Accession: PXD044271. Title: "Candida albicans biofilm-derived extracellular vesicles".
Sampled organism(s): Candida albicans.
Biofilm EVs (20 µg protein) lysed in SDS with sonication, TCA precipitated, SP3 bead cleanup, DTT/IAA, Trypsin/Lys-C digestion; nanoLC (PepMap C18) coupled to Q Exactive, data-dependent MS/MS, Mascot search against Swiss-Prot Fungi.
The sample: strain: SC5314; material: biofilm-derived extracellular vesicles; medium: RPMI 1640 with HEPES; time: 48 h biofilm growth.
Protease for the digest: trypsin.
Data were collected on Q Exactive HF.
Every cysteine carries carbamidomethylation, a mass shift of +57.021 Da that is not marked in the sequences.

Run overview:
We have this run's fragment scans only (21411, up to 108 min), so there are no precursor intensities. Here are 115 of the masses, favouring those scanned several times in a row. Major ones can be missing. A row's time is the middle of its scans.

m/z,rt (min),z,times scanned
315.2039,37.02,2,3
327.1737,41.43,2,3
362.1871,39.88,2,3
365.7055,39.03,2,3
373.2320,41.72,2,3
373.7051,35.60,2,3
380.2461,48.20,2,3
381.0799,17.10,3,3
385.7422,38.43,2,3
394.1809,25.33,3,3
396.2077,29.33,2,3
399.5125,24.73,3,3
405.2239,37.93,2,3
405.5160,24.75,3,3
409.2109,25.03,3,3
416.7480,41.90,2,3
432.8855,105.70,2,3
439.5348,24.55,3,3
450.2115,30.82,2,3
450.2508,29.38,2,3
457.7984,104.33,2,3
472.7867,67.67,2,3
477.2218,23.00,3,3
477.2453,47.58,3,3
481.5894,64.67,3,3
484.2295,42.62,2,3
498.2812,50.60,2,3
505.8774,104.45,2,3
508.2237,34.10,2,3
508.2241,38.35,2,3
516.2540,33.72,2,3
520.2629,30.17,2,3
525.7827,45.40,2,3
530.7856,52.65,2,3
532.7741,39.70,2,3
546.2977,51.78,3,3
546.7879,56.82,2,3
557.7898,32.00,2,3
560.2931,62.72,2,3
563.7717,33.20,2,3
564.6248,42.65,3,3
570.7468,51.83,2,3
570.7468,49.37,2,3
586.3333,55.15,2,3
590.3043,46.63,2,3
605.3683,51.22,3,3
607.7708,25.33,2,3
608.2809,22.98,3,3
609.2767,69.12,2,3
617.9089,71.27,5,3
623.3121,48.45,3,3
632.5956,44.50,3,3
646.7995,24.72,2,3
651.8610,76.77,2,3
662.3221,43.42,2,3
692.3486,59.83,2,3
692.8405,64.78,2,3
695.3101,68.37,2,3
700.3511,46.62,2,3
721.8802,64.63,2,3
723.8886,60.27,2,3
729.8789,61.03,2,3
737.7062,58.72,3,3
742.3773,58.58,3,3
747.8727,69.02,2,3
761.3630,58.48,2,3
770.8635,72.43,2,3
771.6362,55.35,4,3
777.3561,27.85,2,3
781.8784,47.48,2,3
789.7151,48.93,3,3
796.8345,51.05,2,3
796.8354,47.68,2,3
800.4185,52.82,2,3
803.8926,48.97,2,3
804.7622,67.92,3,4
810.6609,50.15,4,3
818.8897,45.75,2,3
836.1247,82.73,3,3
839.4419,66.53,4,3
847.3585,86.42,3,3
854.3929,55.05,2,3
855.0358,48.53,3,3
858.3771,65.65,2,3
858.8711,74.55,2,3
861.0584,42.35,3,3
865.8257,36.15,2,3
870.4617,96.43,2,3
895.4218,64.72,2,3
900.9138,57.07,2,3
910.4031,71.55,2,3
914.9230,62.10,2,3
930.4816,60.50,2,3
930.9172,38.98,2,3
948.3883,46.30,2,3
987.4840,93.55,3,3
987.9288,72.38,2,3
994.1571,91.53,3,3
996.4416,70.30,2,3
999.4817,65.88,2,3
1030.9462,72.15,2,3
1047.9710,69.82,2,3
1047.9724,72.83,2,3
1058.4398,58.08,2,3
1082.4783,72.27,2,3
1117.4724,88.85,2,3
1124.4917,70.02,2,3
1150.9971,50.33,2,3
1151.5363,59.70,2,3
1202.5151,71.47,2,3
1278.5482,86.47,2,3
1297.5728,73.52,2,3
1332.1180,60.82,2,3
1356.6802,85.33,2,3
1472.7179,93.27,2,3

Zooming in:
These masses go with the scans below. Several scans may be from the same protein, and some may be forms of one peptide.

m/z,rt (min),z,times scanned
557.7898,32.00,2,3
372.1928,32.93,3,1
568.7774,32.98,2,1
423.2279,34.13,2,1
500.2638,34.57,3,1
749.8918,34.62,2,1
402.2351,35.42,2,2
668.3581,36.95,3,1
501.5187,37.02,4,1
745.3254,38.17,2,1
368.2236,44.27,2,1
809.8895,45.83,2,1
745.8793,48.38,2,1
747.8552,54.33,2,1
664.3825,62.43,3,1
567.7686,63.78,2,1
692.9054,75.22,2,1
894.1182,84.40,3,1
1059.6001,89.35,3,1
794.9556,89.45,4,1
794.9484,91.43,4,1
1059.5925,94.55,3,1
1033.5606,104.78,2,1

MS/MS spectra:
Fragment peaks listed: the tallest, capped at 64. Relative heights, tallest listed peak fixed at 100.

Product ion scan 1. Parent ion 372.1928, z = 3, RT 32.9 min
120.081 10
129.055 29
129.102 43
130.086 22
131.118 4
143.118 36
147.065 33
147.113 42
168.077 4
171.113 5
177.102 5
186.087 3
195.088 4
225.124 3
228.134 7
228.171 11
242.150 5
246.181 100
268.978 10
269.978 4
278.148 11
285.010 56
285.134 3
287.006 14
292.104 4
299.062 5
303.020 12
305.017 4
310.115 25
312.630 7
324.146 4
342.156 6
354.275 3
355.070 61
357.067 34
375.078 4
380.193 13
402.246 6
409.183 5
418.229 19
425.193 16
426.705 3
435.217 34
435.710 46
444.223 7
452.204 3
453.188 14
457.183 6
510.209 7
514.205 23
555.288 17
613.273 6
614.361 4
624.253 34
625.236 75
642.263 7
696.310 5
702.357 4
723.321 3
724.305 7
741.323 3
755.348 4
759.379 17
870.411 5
Top hit: GGIQGFHGDVK, probability 99%
Peak identities:
246.181 → y(2)
435.710 → y(8)-NH3^2
129.102 → y(1)-H2O
147.113 → y(1)
435.217 → y(8)-H2O^2
310.115 → int HGD
130.086 → y(1)-NH3
418.229 → y(4)
555.288 → y(5)
759.379 → y(7)
380.193 → y(7)^2
228.171 → y(2)-H2O
278.148 → y(5)^2
120.081 → imm(F)
228.134 → b(3)
444.223 → y(8)^2
342.156 → int GFH
457.183 → int FHGD
409.183 → int HGDV
870.411 → y(8)-NH3
702.357 → y(6)

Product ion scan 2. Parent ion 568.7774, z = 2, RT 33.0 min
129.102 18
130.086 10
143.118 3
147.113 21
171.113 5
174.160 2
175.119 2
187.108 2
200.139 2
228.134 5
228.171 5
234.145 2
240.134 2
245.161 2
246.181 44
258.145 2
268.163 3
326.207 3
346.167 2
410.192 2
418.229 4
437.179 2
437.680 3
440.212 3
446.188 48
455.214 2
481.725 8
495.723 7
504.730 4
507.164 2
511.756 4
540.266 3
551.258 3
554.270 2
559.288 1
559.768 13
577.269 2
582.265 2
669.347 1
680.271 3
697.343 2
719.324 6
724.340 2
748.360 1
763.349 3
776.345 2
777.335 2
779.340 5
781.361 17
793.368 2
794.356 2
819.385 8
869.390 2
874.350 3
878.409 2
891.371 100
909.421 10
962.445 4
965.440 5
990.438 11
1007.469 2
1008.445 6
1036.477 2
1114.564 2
Compared with scan 1, the neutral mass is about 21.98 Da heavier. Recurring here: scan 1's b(3), y(1) and y(2). Moved by the same mass, divided by the ion's charge: that scan's y(4) to 440.212, y(5) to 577.269, y(6) to 724.340, y(7) to 781.361, y(8)^2 to 455.214.
Top hit: GGIQGFHGDVK, carrying a sodium ion in place of a proton (+21.982 Da) at an undetermined site, probability 90%
Peak identities:
891.371 → b(9)
446.188 → b(9)^2
246.181 → y(2)
147.113 → y(1)
129.102 → y(1)-H2O
781.361 → y(7)
559.768 → precursor-H2O^2
990.438 → b(10)
130.086 → y(1)-NH3
909.421 → y(8)
495.723 → b(10)^2
171.113 → int GI
228.171 → y(2)-H2O
228.134 → b(3)
511.756 → y(9)^2
962.445 → a(10)
143.118 → int GI-CO
874.350 → b(9)-NH3
763.349 → y(7)-H2O
440.212 → y(4)
540.266 → y(10)^2
437.680 → b(9)-NH3^2
577.269 → y(5)
455.214 → y(8)^2
724.340 → y(6)
200.139 → a(3)
697.343 → b(7)
669.347 → a(7)

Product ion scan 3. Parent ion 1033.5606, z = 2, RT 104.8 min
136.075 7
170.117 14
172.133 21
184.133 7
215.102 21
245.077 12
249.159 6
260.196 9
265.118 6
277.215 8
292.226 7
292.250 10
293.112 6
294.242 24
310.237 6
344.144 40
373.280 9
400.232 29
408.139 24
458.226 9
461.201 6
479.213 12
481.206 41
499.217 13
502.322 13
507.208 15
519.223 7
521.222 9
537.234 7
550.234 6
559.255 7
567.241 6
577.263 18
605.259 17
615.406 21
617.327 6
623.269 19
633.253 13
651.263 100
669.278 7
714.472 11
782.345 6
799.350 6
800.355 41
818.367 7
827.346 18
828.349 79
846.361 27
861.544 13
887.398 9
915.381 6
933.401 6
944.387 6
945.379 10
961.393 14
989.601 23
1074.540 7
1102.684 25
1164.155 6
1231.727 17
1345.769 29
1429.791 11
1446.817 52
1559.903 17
Top hit: VDEYLTNEIQFVLELLK, probability 99%
Peak identities:
1446.817 → y(12)
344.144 → b(3)
1345.769 → y(11)
1102.684 → y(9)
408.139 → int DEY
989.601 → y(8)
615.406 → y(5)
215.102 → b(2)
1231.727 → y(10)
1559.903 → y(13)
507.208 → b(4)
861.544 → y(7)
502.322 → y(4)
479.213 → a(4)
714.472 → y(6)
1429.791 → y(12)-NH3
458.226 → int LTNE
373.280 → y(3)
260.196 → y(2)
521.222 → int DEYL
136.075 → imm(Y)

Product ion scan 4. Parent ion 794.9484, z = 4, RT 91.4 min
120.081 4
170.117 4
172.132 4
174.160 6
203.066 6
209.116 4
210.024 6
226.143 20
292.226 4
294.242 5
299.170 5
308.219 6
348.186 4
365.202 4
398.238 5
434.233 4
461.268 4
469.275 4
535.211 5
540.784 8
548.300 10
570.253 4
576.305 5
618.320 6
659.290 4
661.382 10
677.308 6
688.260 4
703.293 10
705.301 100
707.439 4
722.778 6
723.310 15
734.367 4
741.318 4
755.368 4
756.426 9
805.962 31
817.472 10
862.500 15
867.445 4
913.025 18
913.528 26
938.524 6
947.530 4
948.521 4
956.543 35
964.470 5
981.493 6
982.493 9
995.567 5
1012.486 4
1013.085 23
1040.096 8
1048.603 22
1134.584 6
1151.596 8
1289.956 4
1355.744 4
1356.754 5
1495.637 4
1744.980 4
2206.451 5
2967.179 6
Top hit: SDNGPVLALNVALSTLVRPVINN[Deamidated]GVISLNSK selected as M+1, probability 80%; alternatively SDNGPVLALNVALSTLVRPVIN[Deamidated]NGVISLNSK selected as M+1, probability 10%
Peak identities, assuming the first:
956.543 → y(18)^2
805.962 → y(15)^2
913.528 → y(17)^2 13C
1013.085 → y(19)^2
1048.603 → y(20)^2
913.025 → y(17)^2
862.500 → y(16)^2
817.472 → y(8)
661.382 → y(6)
548.300 → y(5)
982.493 → b(10) 13C
756.426 → y(14)^2
1151.596 → b(12)
1040.096 → y(20)-NH3^2
1134.584 → b(12)-NH3
981.493 → b(10)
203.066 → b(2)
299.170 → int ALN
398.238 → int ALNV
964.470 → b(10)-NH3
1356.754 → y(13) 13C
1355.744 → y(13)
570.253 → b(6)
348.186 → y(3)
867.445 → b(9)
947.530 → y(18)-H2O^2
461.268 → y(4)

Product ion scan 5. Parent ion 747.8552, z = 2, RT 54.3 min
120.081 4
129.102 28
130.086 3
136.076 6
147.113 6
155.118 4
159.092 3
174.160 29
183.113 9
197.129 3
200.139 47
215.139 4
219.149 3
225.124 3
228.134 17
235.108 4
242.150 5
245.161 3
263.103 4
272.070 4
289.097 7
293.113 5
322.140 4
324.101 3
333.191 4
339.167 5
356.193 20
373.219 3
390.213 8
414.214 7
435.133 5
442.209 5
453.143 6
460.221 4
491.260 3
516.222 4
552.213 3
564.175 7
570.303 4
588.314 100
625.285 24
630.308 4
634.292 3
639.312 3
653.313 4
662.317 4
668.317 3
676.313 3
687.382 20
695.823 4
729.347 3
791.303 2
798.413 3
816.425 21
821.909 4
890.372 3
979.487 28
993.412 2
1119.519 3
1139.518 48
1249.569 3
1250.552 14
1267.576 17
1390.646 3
Top hit: NLQCYEVPTGWK, probability 99%
Peak identities:
588.314 → y(5)
1139.518 → y(9)
200.139 → a(2)
979.487 → y(8)
129.102 → y(1)-H2O
625.285 → y(10)-H2O^2
816.425 → y(7)
687.382 → y(6)
356.193 → b(3)
228.134 → b(2)
1267.576 → y(10)
1250.552 → y(10)-NH3
390.213 → y(3)
289.097 → int QC
136.076 → imm(Y)
453.143 → int CYE
147.113 → y(1)
435.133 → int CYE-H2O
293.113 → int YE
339.167 → b(3)-NH3
242.150 → int LQ
442.209 → int PTGW
516.222 → b(4)
333.191 → y(2)
570.303 → y(5)-H2O
324.101 → int CY
130.086 → y(1)-NH3
552.213 → int CYEV
491.260 → y(4)
890.372 → b(7)-NH3
197.129 → int VP
1249.569 → y(10)-H2O
634.292 → y(10)^2
798.413 → y(7)-H2O
159.092 → imm(W)
791.303 → b(6)-NH3

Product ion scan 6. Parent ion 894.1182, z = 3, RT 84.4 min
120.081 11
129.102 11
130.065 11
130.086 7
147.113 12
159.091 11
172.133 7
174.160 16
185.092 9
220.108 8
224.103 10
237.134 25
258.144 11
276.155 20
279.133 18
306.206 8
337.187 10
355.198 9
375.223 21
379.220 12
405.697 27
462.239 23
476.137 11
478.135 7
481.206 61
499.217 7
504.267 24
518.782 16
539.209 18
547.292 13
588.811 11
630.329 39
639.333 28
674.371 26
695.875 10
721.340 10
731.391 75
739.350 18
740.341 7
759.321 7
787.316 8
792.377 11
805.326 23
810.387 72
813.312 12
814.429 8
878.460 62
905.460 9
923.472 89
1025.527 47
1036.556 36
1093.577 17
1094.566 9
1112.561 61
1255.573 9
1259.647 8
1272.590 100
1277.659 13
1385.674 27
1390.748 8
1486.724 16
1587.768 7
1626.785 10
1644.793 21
Top hit: VHSGATWAILGTTLCSFFGGLEVEK, probability 99%
Peak identities:
1272.590 → y(11)
923.472 → b(9)
731.391 → y(7)
810.387 → b(8)
878.460 → y(8)
1112.561 → y(10)
1025.527 → y(9)
1036.556 → b(10)
639.333 → b(13)-H2O^2
1385.674 → y(12)
405.697 → b(8)^2
674.371 → y(6)
237.134 → b(2)
504.267 → y(4)
462.239 → b(9)^2
375.223 → y(3)
1644.793 → y(15)
276.155 → y(2)
739.350 → b(7)
1093.577 → b(11)
1486.724 → y(13)
518.782 → b(10)^2
1277.659 → b(13)-H2O
547.292 → b(11)^2
147.113 → y(1)
120.081 → imm(F)
588.811 → b(12)-H2O^2
792.377 → b(8)-H2O
159.091 → imm(W)
129.102 → y(1)-H2O
258.144 → y(2)-H2O
695.875 → b(14)-H2O^2
721.340 → b(7)-H2O
1626.785 → y(15)-H2O
905.460 → b(9)-H2O
1255.573 → y(11)-NH3
1390.748 → b(14)-H2O
1587.768 → y(14)
130.086 → y(1)-NH3

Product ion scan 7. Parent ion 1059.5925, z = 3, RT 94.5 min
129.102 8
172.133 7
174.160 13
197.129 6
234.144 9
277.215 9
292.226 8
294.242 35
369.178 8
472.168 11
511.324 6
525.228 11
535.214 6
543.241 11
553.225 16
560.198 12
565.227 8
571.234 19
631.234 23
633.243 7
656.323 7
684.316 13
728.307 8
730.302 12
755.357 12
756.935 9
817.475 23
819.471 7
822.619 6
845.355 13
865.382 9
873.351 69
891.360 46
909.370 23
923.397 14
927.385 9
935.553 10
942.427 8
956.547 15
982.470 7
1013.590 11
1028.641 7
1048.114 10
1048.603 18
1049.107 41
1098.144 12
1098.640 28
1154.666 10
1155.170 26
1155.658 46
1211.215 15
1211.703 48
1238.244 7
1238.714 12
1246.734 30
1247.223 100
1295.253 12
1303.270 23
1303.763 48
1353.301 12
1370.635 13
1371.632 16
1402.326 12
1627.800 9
Top hit: SDN[Deamidated]GPVLALNVALSTLVRPVINNGVISLNSK selected as M+1, probability 90%
Peak identities:
1303.763 → y(25)^2 13C
1246.734 → y(24)^2
1155.170 → y(22)^2 13C
1303.270 → y(25)^2
817.475 → y(8)
571.234 → b(6)
553.225 → b(6)-H2O
1211.215 → y(23)^2
684.316 → b(7)
755.357 → b(8)
472.168 → b(5)
543.241 → a(6)
1154.666 → y(22)^2
1048.114 → y(20)^2
234.144 → y(2)
129.102 → y(1)-H2O
656.323 → a(7)
982.470 → b(10)

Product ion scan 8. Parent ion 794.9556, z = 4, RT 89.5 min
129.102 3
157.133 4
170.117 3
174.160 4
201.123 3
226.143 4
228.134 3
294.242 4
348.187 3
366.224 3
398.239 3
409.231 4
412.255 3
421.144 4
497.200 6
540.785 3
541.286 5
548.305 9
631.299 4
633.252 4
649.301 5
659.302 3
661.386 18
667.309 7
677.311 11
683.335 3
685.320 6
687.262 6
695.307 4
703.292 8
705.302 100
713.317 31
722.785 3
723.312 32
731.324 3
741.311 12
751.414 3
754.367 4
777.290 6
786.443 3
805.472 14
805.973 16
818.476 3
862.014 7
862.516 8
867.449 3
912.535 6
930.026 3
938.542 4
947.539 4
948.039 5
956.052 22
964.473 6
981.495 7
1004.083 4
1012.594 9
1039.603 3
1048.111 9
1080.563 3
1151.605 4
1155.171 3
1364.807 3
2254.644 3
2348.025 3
Top hit: SDNGPVLALNVALSTLVRPVINNGVISLNSK selected as M+2, probability 90%
Peak identities:
956.052 → y(18)^2
661.386 → y(6)
805.973 → y(15)^2 13C
805.472 → y(15)^2
548.305 → y(5)
1012.594 → y(19)^2
1048.111 → y(20)^2
862.516 → y(16)^2 13C
862.014 → y(16)^2
981.495 → b(10)
912.535 → y(17)^2
964.473 → b(10)-NH3
948.039 → y(18)-NH3^2 13C
1004.083 → y(19)-NH3^2
1151.605 → b(12)
947.539 → y(18)-NH3^2
754.367 → b(8)
398.239 → int ALNV
129.102 → y(1)-H2O
1039.603 → y(20)-NH3^2
348.187 → y(3)
412.255 → int LALN
683.335 → b(7)
867.449 → b(9)
1080.563 → b(11)

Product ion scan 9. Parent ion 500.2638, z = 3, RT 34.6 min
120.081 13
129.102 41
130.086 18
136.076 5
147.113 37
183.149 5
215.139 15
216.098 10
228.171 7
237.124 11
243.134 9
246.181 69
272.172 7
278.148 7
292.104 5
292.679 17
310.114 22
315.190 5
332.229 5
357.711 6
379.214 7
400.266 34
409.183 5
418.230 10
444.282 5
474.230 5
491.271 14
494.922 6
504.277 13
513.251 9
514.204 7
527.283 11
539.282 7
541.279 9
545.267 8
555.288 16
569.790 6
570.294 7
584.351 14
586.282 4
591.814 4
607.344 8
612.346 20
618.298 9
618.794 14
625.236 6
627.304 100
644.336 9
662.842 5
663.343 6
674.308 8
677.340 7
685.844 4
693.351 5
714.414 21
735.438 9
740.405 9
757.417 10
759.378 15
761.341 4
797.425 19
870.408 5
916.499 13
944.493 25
Against scan 1, this peptide measures about 384.21 Da heavier. Recurring here: scan 1's y(1), y(2), y(4), y(5), y(5)^2 and y(7). Moved by the same mass: that scan's b(3) to 612.346 (b(6) here).
Top hit: IDRGGIQGFHGDVK, probability 99%
Peak identities:
627.304 → b(12)^2
246.181 → y(2)
129.102 → y(1)-H2O
147.113 → y(1)
944.493 → b(9)
310.114 → int HGD
612.346 → b(6)
797.425 → b(8)
130.086 → y(1)-NH3
555.288 → y(5)
759.378 → y(7)
618.794 → b(12)-NH3^2
584.351 → a(6)
916.499 → a(9)
120.081 → imm(F)
418.230 → y(4)
740.405 → b(7)
618.298 → b(12)-H2O^2
541.279 → b(10)^2
228.171 → y(2)-H2O
570.294 → b(11)^2 13C
278.148 → y(5)^2
569.790 → b(11)^2
693.351 → y(13)^2
870.408 → y(8)-NH3
409.183 → int HGDV

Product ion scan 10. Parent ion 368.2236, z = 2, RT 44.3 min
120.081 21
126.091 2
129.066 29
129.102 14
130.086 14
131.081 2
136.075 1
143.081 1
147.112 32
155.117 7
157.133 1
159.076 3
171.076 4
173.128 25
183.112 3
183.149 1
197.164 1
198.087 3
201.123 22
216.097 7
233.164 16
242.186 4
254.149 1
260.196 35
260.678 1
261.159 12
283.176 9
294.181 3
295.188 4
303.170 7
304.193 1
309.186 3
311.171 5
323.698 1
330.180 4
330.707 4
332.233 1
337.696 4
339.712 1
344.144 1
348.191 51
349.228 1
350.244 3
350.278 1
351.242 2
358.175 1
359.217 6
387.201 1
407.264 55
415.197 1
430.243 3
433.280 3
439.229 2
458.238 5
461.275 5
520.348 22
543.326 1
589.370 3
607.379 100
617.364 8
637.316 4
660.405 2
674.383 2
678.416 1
Top hit: GASLFIK, probability 99%
Peak identities:
607.379 → y(5)
407.264 → y(3)
348.191 → int SLF
260.196 → y(2)
147.112 → y(1)
129.066 → b(2)
173.128 → int SL-CO
520.348 → y(4)
201.123 → int SL
120.081 → imm(F)
233.164 → int LF-CO
130.086 → y(1)-NH3
129.102 → y(1)-H2O
261.159 → int LF
216.097 → b(3)
359.217 → precursor-H2O^2
458.238 → b(5)-H2O
311.171 → b(4)-H2O
461.275 → int SLFI
330.180 → int SLF-H2O
330.707 → y(6)-H2O^2
295.188 → y(5)-H2O^2
242.186 → y(2)-H2O
183.112 → int SL-H2O
589.370 → y(5)-H2O
198.087 → b(3)-H2O
159.076 → int AS
131.081 → int AS-CO
660.405 → y(6)-H2O
678.416 → y(6)
260.678 → y(4)^2
304.193 → y(5)^2
339.712 → y(6)^2

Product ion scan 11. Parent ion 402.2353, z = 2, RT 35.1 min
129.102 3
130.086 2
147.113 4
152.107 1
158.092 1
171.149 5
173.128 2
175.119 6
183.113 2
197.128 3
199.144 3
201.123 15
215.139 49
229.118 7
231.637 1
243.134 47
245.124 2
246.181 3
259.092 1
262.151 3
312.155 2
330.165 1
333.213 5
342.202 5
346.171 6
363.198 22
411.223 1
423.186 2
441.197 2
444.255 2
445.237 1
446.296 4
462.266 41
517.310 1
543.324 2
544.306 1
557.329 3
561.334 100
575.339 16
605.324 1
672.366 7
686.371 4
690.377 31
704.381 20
Top hit: LEVVTSR, probability 99%
Peak identities:
561.334 → y(5)
215.139 → a(2)
243.134 → b(2)
462.266 → y(4)
690.377 → y(6)
363.198 → y(3)
201.123 → int VT
672.366 → y(6)-H2O
229.118 → int EV
175.119 → y(1)
346.171 → y(3)-NH3
171.149 → int VV-CO
342.202 → b(3)
262.151 → y(2)
199.144 → int VV
245.124 → y(2)-NH3
183.113 → int VT-H2O
543.324 → y(5)-H2O
173.128 → int VT-CO
444.255 → y(4)-H2O
158.092 → y(1)-NH3
445.237 → y(4)-NH3
544.306 → y(5)-NH3
231.637 → y(4)^2

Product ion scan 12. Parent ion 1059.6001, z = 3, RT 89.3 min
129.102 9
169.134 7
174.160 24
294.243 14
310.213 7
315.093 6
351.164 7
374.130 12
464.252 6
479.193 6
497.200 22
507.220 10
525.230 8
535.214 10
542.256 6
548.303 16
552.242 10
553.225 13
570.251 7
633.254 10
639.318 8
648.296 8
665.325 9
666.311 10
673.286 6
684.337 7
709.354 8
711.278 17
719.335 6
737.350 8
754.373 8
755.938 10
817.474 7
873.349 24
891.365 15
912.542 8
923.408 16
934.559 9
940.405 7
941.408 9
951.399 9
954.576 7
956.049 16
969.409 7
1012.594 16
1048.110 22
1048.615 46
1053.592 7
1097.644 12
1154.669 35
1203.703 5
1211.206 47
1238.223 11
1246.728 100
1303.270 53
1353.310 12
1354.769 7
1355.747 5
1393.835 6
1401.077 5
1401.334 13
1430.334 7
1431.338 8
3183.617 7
Top hit: SDNGPVLALNVALSTLVRPVINNGVISLNSK selected as M+2, probability 90%
Peak identities:
1246.728 → y(24)^2
1303.270 → y(25)^2
1211.206 → y(23)^2
1048.615 → y(20)^2 13C
1154.669 → y(22)^2
1048.110 → y(20)^2
1012.594 → y(19)^2
548.303 → y(5)
956.049 → y(18)^2
553.225 → b(6)-NH3
1401.334 → y(27)^2
1097.644 → y(21)^2
374.130 → b(4)
1238.223 → y(24)-NH3^2
666.311 → b(7)-NH3
552.242 → b(6)-H2O
755.938 → y(14)^2
129.102 → y(1)-H2O
665.325 → b(7)-H2O
737.350 → b(8)-NH3
754.373 → b(8)
912.542 → y(17)^2
1354.769 → y(13)
817.474 → y(8)
570.251 → b(6)
310.213 → int PVL
542.256 → a(6)

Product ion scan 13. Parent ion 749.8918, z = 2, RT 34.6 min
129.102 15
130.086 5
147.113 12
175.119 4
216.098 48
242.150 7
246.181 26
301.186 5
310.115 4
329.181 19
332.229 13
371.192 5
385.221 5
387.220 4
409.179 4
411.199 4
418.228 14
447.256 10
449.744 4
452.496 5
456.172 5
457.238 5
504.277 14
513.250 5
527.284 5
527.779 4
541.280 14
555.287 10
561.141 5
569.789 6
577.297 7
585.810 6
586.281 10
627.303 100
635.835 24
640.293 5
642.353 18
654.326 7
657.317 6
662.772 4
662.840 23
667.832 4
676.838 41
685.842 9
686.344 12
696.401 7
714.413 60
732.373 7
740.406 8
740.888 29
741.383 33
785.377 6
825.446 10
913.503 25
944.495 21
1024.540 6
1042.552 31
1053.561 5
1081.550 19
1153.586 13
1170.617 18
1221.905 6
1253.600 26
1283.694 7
The same neutral mass as scan 9, in a different charge state and at about the same time. Recurring here: scan 9's b(9), b(10)^2, b(11)^2, b(12)^2, y(1), y(2), y(4) and y(5).
Top hit: IDRGGIQGFHGDVK, probability 99%
Peak identities:
627.303 → b(12)^2
676.838 → b(13)^2
741.383 → precursor-NH3^2
740.888 → precursor-H2O^2
246.181 → y(2)
1253.600 → b(12)
635.835 → y(12)^2
944.495 → b(9)
1081.550 → b(10)
129.102 → y(1)-H2O
418.228 → y(4)
541.280 → b(10)^2
147.113 → y(1)
555.287 → y(5)
740.406 → b(7)
242.150 → int IQ
569.789 → b(11)^2
1053.561 → a(10)
385.221 → b(3)
130.086 → y(1)-NH3
667.832 → b(13)-H2O^2
310.115 → int HGD
409.179 → int HGDV

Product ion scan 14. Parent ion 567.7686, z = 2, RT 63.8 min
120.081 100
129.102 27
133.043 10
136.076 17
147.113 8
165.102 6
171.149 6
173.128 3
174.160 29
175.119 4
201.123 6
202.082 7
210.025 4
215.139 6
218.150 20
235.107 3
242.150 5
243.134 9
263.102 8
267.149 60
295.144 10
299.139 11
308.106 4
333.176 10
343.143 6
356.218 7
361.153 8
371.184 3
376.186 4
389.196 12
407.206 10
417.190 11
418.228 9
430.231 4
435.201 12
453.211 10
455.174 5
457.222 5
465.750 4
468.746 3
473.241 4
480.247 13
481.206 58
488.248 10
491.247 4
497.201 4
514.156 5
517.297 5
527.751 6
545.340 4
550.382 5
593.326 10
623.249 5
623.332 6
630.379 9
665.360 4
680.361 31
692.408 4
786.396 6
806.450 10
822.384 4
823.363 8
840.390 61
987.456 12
Top hit: FFCSLFDAK, probability 99%
Peak identities:
120.081 → imm(F)
840.390 → y(7)
267.149 → a(2)
680.361 → y(6)
129.102 → y(1)-H2O
218.150 → y(2)
480.247 → y(4)
987.456 → y(8)
295.144 → b(2)
133.043 → imm(C(cam))
333.176 → y(3)
593.326 → y(5)
823.363 → y(7)-NH3
147.113 → y(1)
263.102 → int FD
361.153 → int CSL
343.143 → int CSL-H2O
201.123 → y(2)-NH3
455.174 → b(3)
308.106 → int FC
376.186 → int LFD
822.384 → y(7)-H2O
235.107 → int FD-CO

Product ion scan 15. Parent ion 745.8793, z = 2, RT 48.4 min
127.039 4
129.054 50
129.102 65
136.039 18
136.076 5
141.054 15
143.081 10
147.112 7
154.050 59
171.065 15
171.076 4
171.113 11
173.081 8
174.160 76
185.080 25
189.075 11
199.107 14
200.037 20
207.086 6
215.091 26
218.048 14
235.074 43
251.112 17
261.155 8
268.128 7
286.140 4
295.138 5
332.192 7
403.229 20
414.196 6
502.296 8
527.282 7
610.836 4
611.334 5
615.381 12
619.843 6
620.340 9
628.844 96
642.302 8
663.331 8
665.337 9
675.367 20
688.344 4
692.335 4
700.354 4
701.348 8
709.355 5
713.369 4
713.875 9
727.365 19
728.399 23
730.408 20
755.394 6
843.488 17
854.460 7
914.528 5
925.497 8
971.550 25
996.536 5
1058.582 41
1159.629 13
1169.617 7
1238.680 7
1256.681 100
Top hit: SM[Oxidation]PTSGAIDLVAANK, probability 99%
Peak identities:
1256.681 → y(13)
628.844 → y(13)^2
129.102 → y(1)-H2O
235.074 → b(2)
1058.582 → y(11)
971.550 → y(10)
403.229 → y(4)
730.408 → y(7)
843.488 → y(8)
199.107 → int PT
1159.629 → y(12)
615.381 → y(6)
171.113 → int VA
143.081 → int AA
713.875 → precursor-CH4SO^2
620.340 → y(13)-H2O^2 13C
261.155 → y(2)
502.296 → y(5)
1238.680 → y(13)-H2O
527.282 → int PTSGAI
332.192 → y(3)
268.128 → b(3)-CH4SO
147.112 → y(1)
414.196 → int PTSGA
619.843 → y(13)-H2O^2
914.528 → y(9)
286.140 → int PTS
171.076 → b(2)-CH4SO

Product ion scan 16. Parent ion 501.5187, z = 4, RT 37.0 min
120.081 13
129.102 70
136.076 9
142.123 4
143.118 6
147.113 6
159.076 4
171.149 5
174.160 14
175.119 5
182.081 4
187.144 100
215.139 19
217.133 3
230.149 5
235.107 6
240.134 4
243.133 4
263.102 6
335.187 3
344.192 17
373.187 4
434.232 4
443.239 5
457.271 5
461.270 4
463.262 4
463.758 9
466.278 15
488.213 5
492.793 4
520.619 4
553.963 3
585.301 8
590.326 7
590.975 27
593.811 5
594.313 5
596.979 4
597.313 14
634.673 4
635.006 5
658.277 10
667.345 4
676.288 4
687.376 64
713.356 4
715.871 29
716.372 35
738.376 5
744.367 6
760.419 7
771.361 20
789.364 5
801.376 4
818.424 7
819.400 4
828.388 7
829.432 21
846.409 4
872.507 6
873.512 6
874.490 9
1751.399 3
Top hit: TIETKPFQDQKPGTSGLR, probability 99%
Peak identities:
187.144 → a(2)
687.376 → y(7)
716.372 → y(13)^2 13C
715.871 → y(13)^2
215.139 → b(2)
344.192 → y(7)^2
120.081 → imm(F)
463.758 → y(9)-NH3^2
585.301 → y(11)-NH3^2
590.326 → y(6)
744.367 → int PFQDQK
488.213 → int PFQD
635.006 → y(17)^3 13C
175.119 → y(1)
594.313 → y(11)^2 13C
230.149 → int TK
593.811 → y(11)^2
596.979 → y(16)^3
243.133 → int IE
463.262 → y(9)-H2O^2
373.187 → int PFQ
667.345 → y(12)^2
159.076 → int GT
634.673 → y(17)^3
335.187 → y(7)-H2O^2
553.963 → y(15)^3

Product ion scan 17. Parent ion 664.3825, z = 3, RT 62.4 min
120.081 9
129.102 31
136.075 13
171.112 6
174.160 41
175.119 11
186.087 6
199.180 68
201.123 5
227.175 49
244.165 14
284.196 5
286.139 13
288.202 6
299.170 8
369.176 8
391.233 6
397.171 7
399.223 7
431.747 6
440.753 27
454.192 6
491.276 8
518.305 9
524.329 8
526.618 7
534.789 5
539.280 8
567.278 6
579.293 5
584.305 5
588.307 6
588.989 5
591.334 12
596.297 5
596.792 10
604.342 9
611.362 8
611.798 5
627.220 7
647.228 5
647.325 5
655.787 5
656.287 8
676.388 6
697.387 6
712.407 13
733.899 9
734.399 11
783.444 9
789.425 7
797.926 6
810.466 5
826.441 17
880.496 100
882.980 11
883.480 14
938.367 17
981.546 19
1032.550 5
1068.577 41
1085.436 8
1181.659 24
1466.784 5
Top hit: LILGQN[Deamidated]GILSTPATSHVIR, probability 99%
Peak identities:
880.496 → y(8)
199.180 → a(2)
227.175 → b(2)
1068.577 → y(10)
440.753 → y(8)^2
1181.659 → y(11)
981.546 → y(9)
826.441 → y(16)^2
883.480 → y(17)^2 13C
286.139 → int N[Deamidated]GI
712.407 → y(6)
591.334 → y(11)^2
734.399 → y(14)^2 13C
175.119 → y(1)
882.980 → y(17)^2
733.899 → y(14)^2
783.444 → y(7)
524.329 → y(4)
299.170 → int LGQ
491.276 → y(9)^2
611.362 → y(5)
399.223 → int N[Deamidated]GIL
697.387 → b(7)
797.926 → y(15)^2
431.747 → y(8)-H2O^2
171.112 → int LG
288.202 → y(2)
186.087 → int GQ
676.388 → y(13)^2
201.123 → int LS
588.989 → y(17)^3
810.466 → b(8)
534.789 → y(10)^2
284.196 → int ILG
1466.784 → y(14)

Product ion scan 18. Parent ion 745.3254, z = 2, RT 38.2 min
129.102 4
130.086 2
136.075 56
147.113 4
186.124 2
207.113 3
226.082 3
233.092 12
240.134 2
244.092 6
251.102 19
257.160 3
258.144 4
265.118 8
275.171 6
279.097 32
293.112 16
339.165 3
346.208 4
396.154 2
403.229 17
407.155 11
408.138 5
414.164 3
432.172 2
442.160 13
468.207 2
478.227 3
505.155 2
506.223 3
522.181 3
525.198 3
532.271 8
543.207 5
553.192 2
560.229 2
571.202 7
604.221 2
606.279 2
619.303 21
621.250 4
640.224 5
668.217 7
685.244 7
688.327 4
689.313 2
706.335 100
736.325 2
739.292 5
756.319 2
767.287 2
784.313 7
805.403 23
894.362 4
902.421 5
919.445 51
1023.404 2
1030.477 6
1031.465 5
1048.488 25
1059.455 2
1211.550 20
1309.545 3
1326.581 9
Top hit: YDYENVSSEGAQK, probability 99%
Peak identities:
706.335 → y(7)
136.075 → imm(Y)
919.445 → y(9)
279.097 → b(2)
1048.488 → y(10)
805.403 → y(8)
619.303 → y(6)
1211.550 → y(11)
251.102 → a(2)
403.229 → y(4)
293.112 → int YE
442.160 → b(3)
407.155 → int YEN
1326.581 → y(12)
532.271 → y(5)
265.118 → int YE-CO
571.202 → b(4)
668.217 → b(5)-NH3
685.244 → b(5)
784.313 → b(6)
275.171 → y(2)
1030.477 → y(10)-H2O
244.092 → int EN
902.421 → y(9)-NH3
408.138 → int DYE
1031.465 → y(10)-NH3
543.207 → a(4)
346.208 → y(3)
147.113 → y(1)
258.144 → y(2)-NH3
688.327 → y(7)-H2O
129.102 → y(1)-H2O
522.181 → int DYEN
414.164 → a(3)
257.160 → y(2)-H2O
506.223 → int YENV
226.082 → int EN-H2O
1309.545 → y(12)-NH3
767.287 → b(6)-NH3
130.086 → y(1)-NH3
606.279 → y(11)^2
756.319 → a(6)
553.192 → b(4)-H2O
689.313 → y(7)-NH3
736.325 → precursor-H2O^2

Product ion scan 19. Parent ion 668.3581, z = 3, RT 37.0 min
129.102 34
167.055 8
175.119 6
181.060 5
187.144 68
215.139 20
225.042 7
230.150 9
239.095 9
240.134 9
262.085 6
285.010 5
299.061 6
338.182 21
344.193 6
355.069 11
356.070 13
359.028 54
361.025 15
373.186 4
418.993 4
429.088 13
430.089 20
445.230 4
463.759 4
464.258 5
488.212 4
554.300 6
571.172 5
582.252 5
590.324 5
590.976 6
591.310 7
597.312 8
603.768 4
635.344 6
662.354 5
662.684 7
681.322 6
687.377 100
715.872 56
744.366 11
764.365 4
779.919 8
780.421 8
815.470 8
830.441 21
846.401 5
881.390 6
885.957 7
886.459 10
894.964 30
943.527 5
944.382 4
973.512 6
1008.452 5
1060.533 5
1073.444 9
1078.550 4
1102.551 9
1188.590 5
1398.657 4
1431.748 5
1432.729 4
Same neutral mass as scan 16, in a different charge state and at about the same time. The peaks in common include that scan's b(2), y(1), y(6), y(7), y(7)^2 and y(13)^2.
Top hit: TIETKPFQDQKPGTSGLR, probability 99%
Peak identities:
687.377 → y(7)
187.144 → a(2)
715.872 → y(13)^2
894.964 → y(16)^2
830.441 → y(15)^2
215.139 → b(2)
744.366 → int PFQDQK
886.459 → y(16)-NH3^2
230.150 → int TK
780.421 → y(14)^2 13C
779.919 → y(14)^2
815.470 → y(8)
662.684 → precursor-NH3^3
885.957 → y(16)-H2O^2
344.193 → y(7)^2
175.119 → y(1)
1060.533 → b(9)
590.324 → y(6)
943.527 → y(9)
662.354 → precursor-H2O^3
464.258 → y(9)-NH3^2 13C
1188.590 → b(10)
488.212 → int PFQD
373.186 → int PFQ
463.759 → y(9)-NH3^2
445.230 → b(4)

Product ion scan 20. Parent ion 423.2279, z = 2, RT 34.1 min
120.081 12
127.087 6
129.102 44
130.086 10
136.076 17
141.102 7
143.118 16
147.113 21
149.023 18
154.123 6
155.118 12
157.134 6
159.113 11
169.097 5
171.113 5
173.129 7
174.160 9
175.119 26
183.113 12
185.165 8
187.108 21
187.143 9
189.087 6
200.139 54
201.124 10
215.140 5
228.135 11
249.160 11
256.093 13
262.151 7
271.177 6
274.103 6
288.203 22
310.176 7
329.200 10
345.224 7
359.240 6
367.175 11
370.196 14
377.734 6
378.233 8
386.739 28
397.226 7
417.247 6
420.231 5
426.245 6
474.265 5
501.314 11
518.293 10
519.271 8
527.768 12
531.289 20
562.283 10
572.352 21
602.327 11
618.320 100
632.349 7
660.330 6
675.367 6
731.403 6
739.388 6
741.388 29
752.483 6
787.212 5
Top hit: NLSNELR, probability 99%
Peak identities:
618.320 → y(5)
200.139 → a(2)
175.119 → y(1)
288.203 → y(2)
531.289 → y(4)
228.135 → b(2)
417.247 → y(3)
731.403 → y(6)
271.177 → y(2)-NH3
Further peaks fit a co-eluting peptide: DVTDVHQEAVR, charge 3, m/z 423.55; its peaks: y(3) 345.224, y(4) 474.265, y(5) 602.327, y(6) 739.388

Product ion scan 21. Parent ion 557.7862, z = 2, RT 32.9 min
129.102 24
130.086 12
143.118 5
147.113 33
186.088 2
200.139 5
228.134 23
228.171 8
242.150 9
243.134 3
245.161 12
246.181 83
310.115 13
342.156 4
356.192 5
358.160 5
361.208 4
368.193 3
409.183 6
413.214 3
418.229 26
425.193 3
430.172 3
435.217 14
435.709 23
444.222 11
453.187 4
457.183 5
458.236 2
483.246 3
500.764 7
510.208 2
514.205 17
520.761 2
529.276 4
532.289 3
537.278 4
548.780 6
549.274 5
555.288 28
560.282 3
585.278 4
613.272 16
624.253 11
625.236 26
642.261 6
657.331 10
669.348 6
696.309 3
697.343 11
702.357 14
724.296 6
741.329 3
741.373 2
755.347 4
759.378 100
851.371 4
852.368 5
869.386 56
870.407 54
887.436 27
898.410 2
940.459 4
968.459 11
The same neutral mass as scan 1, in a different charge state and at about the same time. Recurring here: scan 1's b(3), y(1), y(2), y(4), y(5), y(6), y(7) and y(8)^2.
Top hit: GGIQGFHGDVK, probability 99%
Peak identities:
759.378 → y(7)
246.181 → y(2)
869.386 → b(9)
870.407 → y(8)-NH3
147.113 → y(1)
555.288 → y(5)
887.436 → y(8)
418.229 → y(4)
129.102 → y(1)-H2O
435.709 → y(8)-NH3^2
228.134 → b(3)
435.217 → y(8)-H2O^2
702.357 → y(6)
310.115 → int HGD
130.086 → y(1)-NH3
968.459 → b(10)
444.222 → y(8)^2
697.343 → b(7)
242.150 → int IQ
228.171 → y(2)-H2O
500.764 → y(9)^2
409.183 → int HGDV
669.348 → a(7)
548.780 → precursor-H2O^2
200.139 → a(3)
852.368 → b(9)-NH3
356.192 → b(4)
457.183 → int FHGD
549.274 → precursor-NH3^2
342.156 → int GFH
529.276 → y(10)^2
537.278 → y(5)-H2O
361.208 → y(3)
940.459 → a(10)
532.289 → a(6)
560.282 → b(6)
413.214 → b(5)
741.373 → y(7)-H2O
520.761 → y(10)-NH3^2
186.088 → int QG

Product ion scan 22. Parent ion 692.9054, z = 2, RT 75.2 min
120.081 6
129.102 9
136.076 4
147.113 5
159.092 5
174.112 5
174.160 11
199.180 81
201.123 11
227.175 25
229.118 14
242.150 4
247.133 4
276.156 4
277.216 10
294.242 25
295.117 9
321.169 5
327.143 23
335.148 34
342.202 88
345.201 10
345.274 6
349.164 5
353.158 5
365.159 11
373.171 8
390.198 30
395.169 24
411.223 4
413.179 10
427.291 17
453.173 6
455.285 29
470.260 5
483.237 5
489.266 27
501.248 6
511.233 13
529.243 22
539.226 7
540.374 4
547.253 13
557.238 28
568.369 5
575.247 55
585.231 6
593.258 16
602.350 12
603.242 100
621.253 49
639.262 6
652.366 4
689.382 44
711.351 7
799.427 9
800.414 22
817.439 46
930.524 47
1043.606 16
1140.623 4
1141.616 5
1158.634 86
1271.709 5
Top hit: LIDLLQSIVNEK, probability 99%
Peak identities:
342.202 → b(3)
1158.634 → y(10)
199.180 → a(2)
930.524 → y(8)
817.439 → y(7)
689.382 → y(6)
390.198 → y(3)
455.285 → b(4)
489.266 → y(4)
227.175 → b(2)
800.414 → y(7)-NH3
427.291 → a(4)
1043.606 → y(9)
229.118 → int ID
602.350 → y(5)
201.123 → int SI
799.427 → y(7)-H2O
129.102 → y(1)-H2O
373.171 → y(3)-NH3
470.260 → int DLLQ
1271.709 → y(11)
1141.616 → y(10)-NH3
568.369 → b(5)
147.113 → y(1)
242.150 → int LQ
276.156 → y(2)
540.374 → a(5)
1140.623 → y(10)-H2O

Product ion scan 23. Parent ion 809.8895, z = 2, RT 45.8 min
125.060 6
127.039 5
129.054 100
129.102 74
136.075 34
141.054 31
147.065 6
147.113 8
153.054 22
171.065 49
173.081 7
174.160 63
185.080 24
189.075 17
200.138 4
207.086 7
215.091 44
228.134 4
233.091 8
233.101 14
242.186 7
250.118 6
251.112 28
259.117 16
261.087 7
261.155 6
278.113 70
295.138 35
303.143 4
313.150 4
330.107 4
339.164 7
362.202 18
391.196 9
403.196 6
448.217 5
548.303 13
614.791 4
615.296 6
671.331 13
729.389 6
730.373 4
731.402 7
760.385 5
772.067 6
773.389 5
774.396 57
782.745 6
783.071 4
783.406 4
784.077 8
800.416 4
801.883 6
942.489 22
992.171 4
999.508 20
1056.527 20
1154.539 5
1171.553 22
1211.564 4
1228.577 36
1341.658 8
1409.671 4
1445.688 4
Top hit: YNLGN[Deamidated]GGPAPESVTNK, probability 99%
Peak identities:
129.102 → y(1)-H2O
278.113 → b(2)
774.396 → y(7)
1228.577 → y(13)
136.075 → imm(Y)
942.489 → y(9)
1171.553 → y(12)
1056.527 → y(11)
999.508 → y(10)
362.202 → y(3)
548.303 → y(5)
671.331 → y(14)^2
391.196 → b(3)
1341.658 → y(14)
147.113 → y(1)
261.087 → b(2)-NH3
261.155 → y(2)
250.118 → a(2)
448.217 → b(4)
614.791 → y(13)^2

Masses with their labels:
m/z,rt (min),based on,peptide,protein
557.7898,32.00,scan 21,GGIQGFHGDVK,HYR1
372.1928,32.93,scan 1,GGIQGFHGDVK,HYR1
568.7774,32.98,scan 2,"GGIQGFHGDVK, carrying a sodium ion in place of a proton (+21.982 Da) at an undetermined site",HYR1
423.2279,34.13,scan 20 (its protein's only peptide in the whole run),NLSNELR,PHB2 (rests on one peptide)
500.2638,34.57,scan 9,IDRGGIQGFHGDVK,HYR1
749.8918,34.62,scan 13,IDRGGIQGFHGDVK,HYR1
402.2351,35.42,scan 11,LEVVTSR,HYR1
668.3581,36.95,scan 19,TIETKPFQDQKPGTSGLR,PGM2
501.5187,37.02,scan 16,TIETKPFQDQKPGTSGLR,PGM2
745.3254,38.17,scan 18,YDYENVSSEGAQK,PGM2
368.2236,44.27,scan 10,GASLFIK,HYR1
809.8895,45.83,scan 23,YNLGN[Deamidated]GGPAPESVTNK,PGM2
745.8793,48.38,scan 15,SM[Oxidation]PTSGAIDLVAANK,PGM2
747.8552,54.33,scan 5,NLQCYEVPTGWK,PGM2
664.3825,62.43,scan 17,LILGQN[Deamidated]GILSTPATSHVIR,PGM2
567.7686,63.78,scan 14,FFCSLFDAK,PGM2
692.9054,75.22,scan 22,LIDLLQSIVNEK,PGM2
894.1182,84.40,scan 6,VHSGATWAILGTTLCSFFGGLEVEK,HYR1
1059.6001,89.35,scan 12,SDNGPVLALNVALSTLVRPVINNGVISLNSK selected as M+2,HYR1
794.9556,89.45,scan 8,SDNGPVLALNVALSTLVRPVINNGVISLNSK selected as M+2,HYR1
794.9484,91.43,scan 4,SDNGPVLALNVALSTLVRPVINN[Deamidated]GVISLNSK selected as M+1 (uncertain),HYR1
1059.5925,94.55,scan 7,SDN[Deamidated]GPVLALNVALSTLVRPVINNGVISLNSK selected as M+1,HYR1
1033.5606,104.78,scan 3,VDEYLTNEIQFVLELLK,PGM2

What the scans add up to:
- Scans 1, 2, 4, 6, 7, 8, 9, 10, 11, 12, 13 and 21: 6 peptides of Hyphally regulated cell wall protein 1 (HYR1, Q5AL03). These scans cover residues 21-104 of its 919 residues.
- Scans 3, 5, 14, 15, 16, 17, 18, 19, 22 and 23: 9 peptides of phosphoglucomutase (alpha-D-glucose-1,6-bisphosphate-dependent) (PGM2, A0A1D8PSA9). These scans cover residues 8-25, 86-104, 131-146, 330-365, 431-455 and 530-546 of its 560 residues.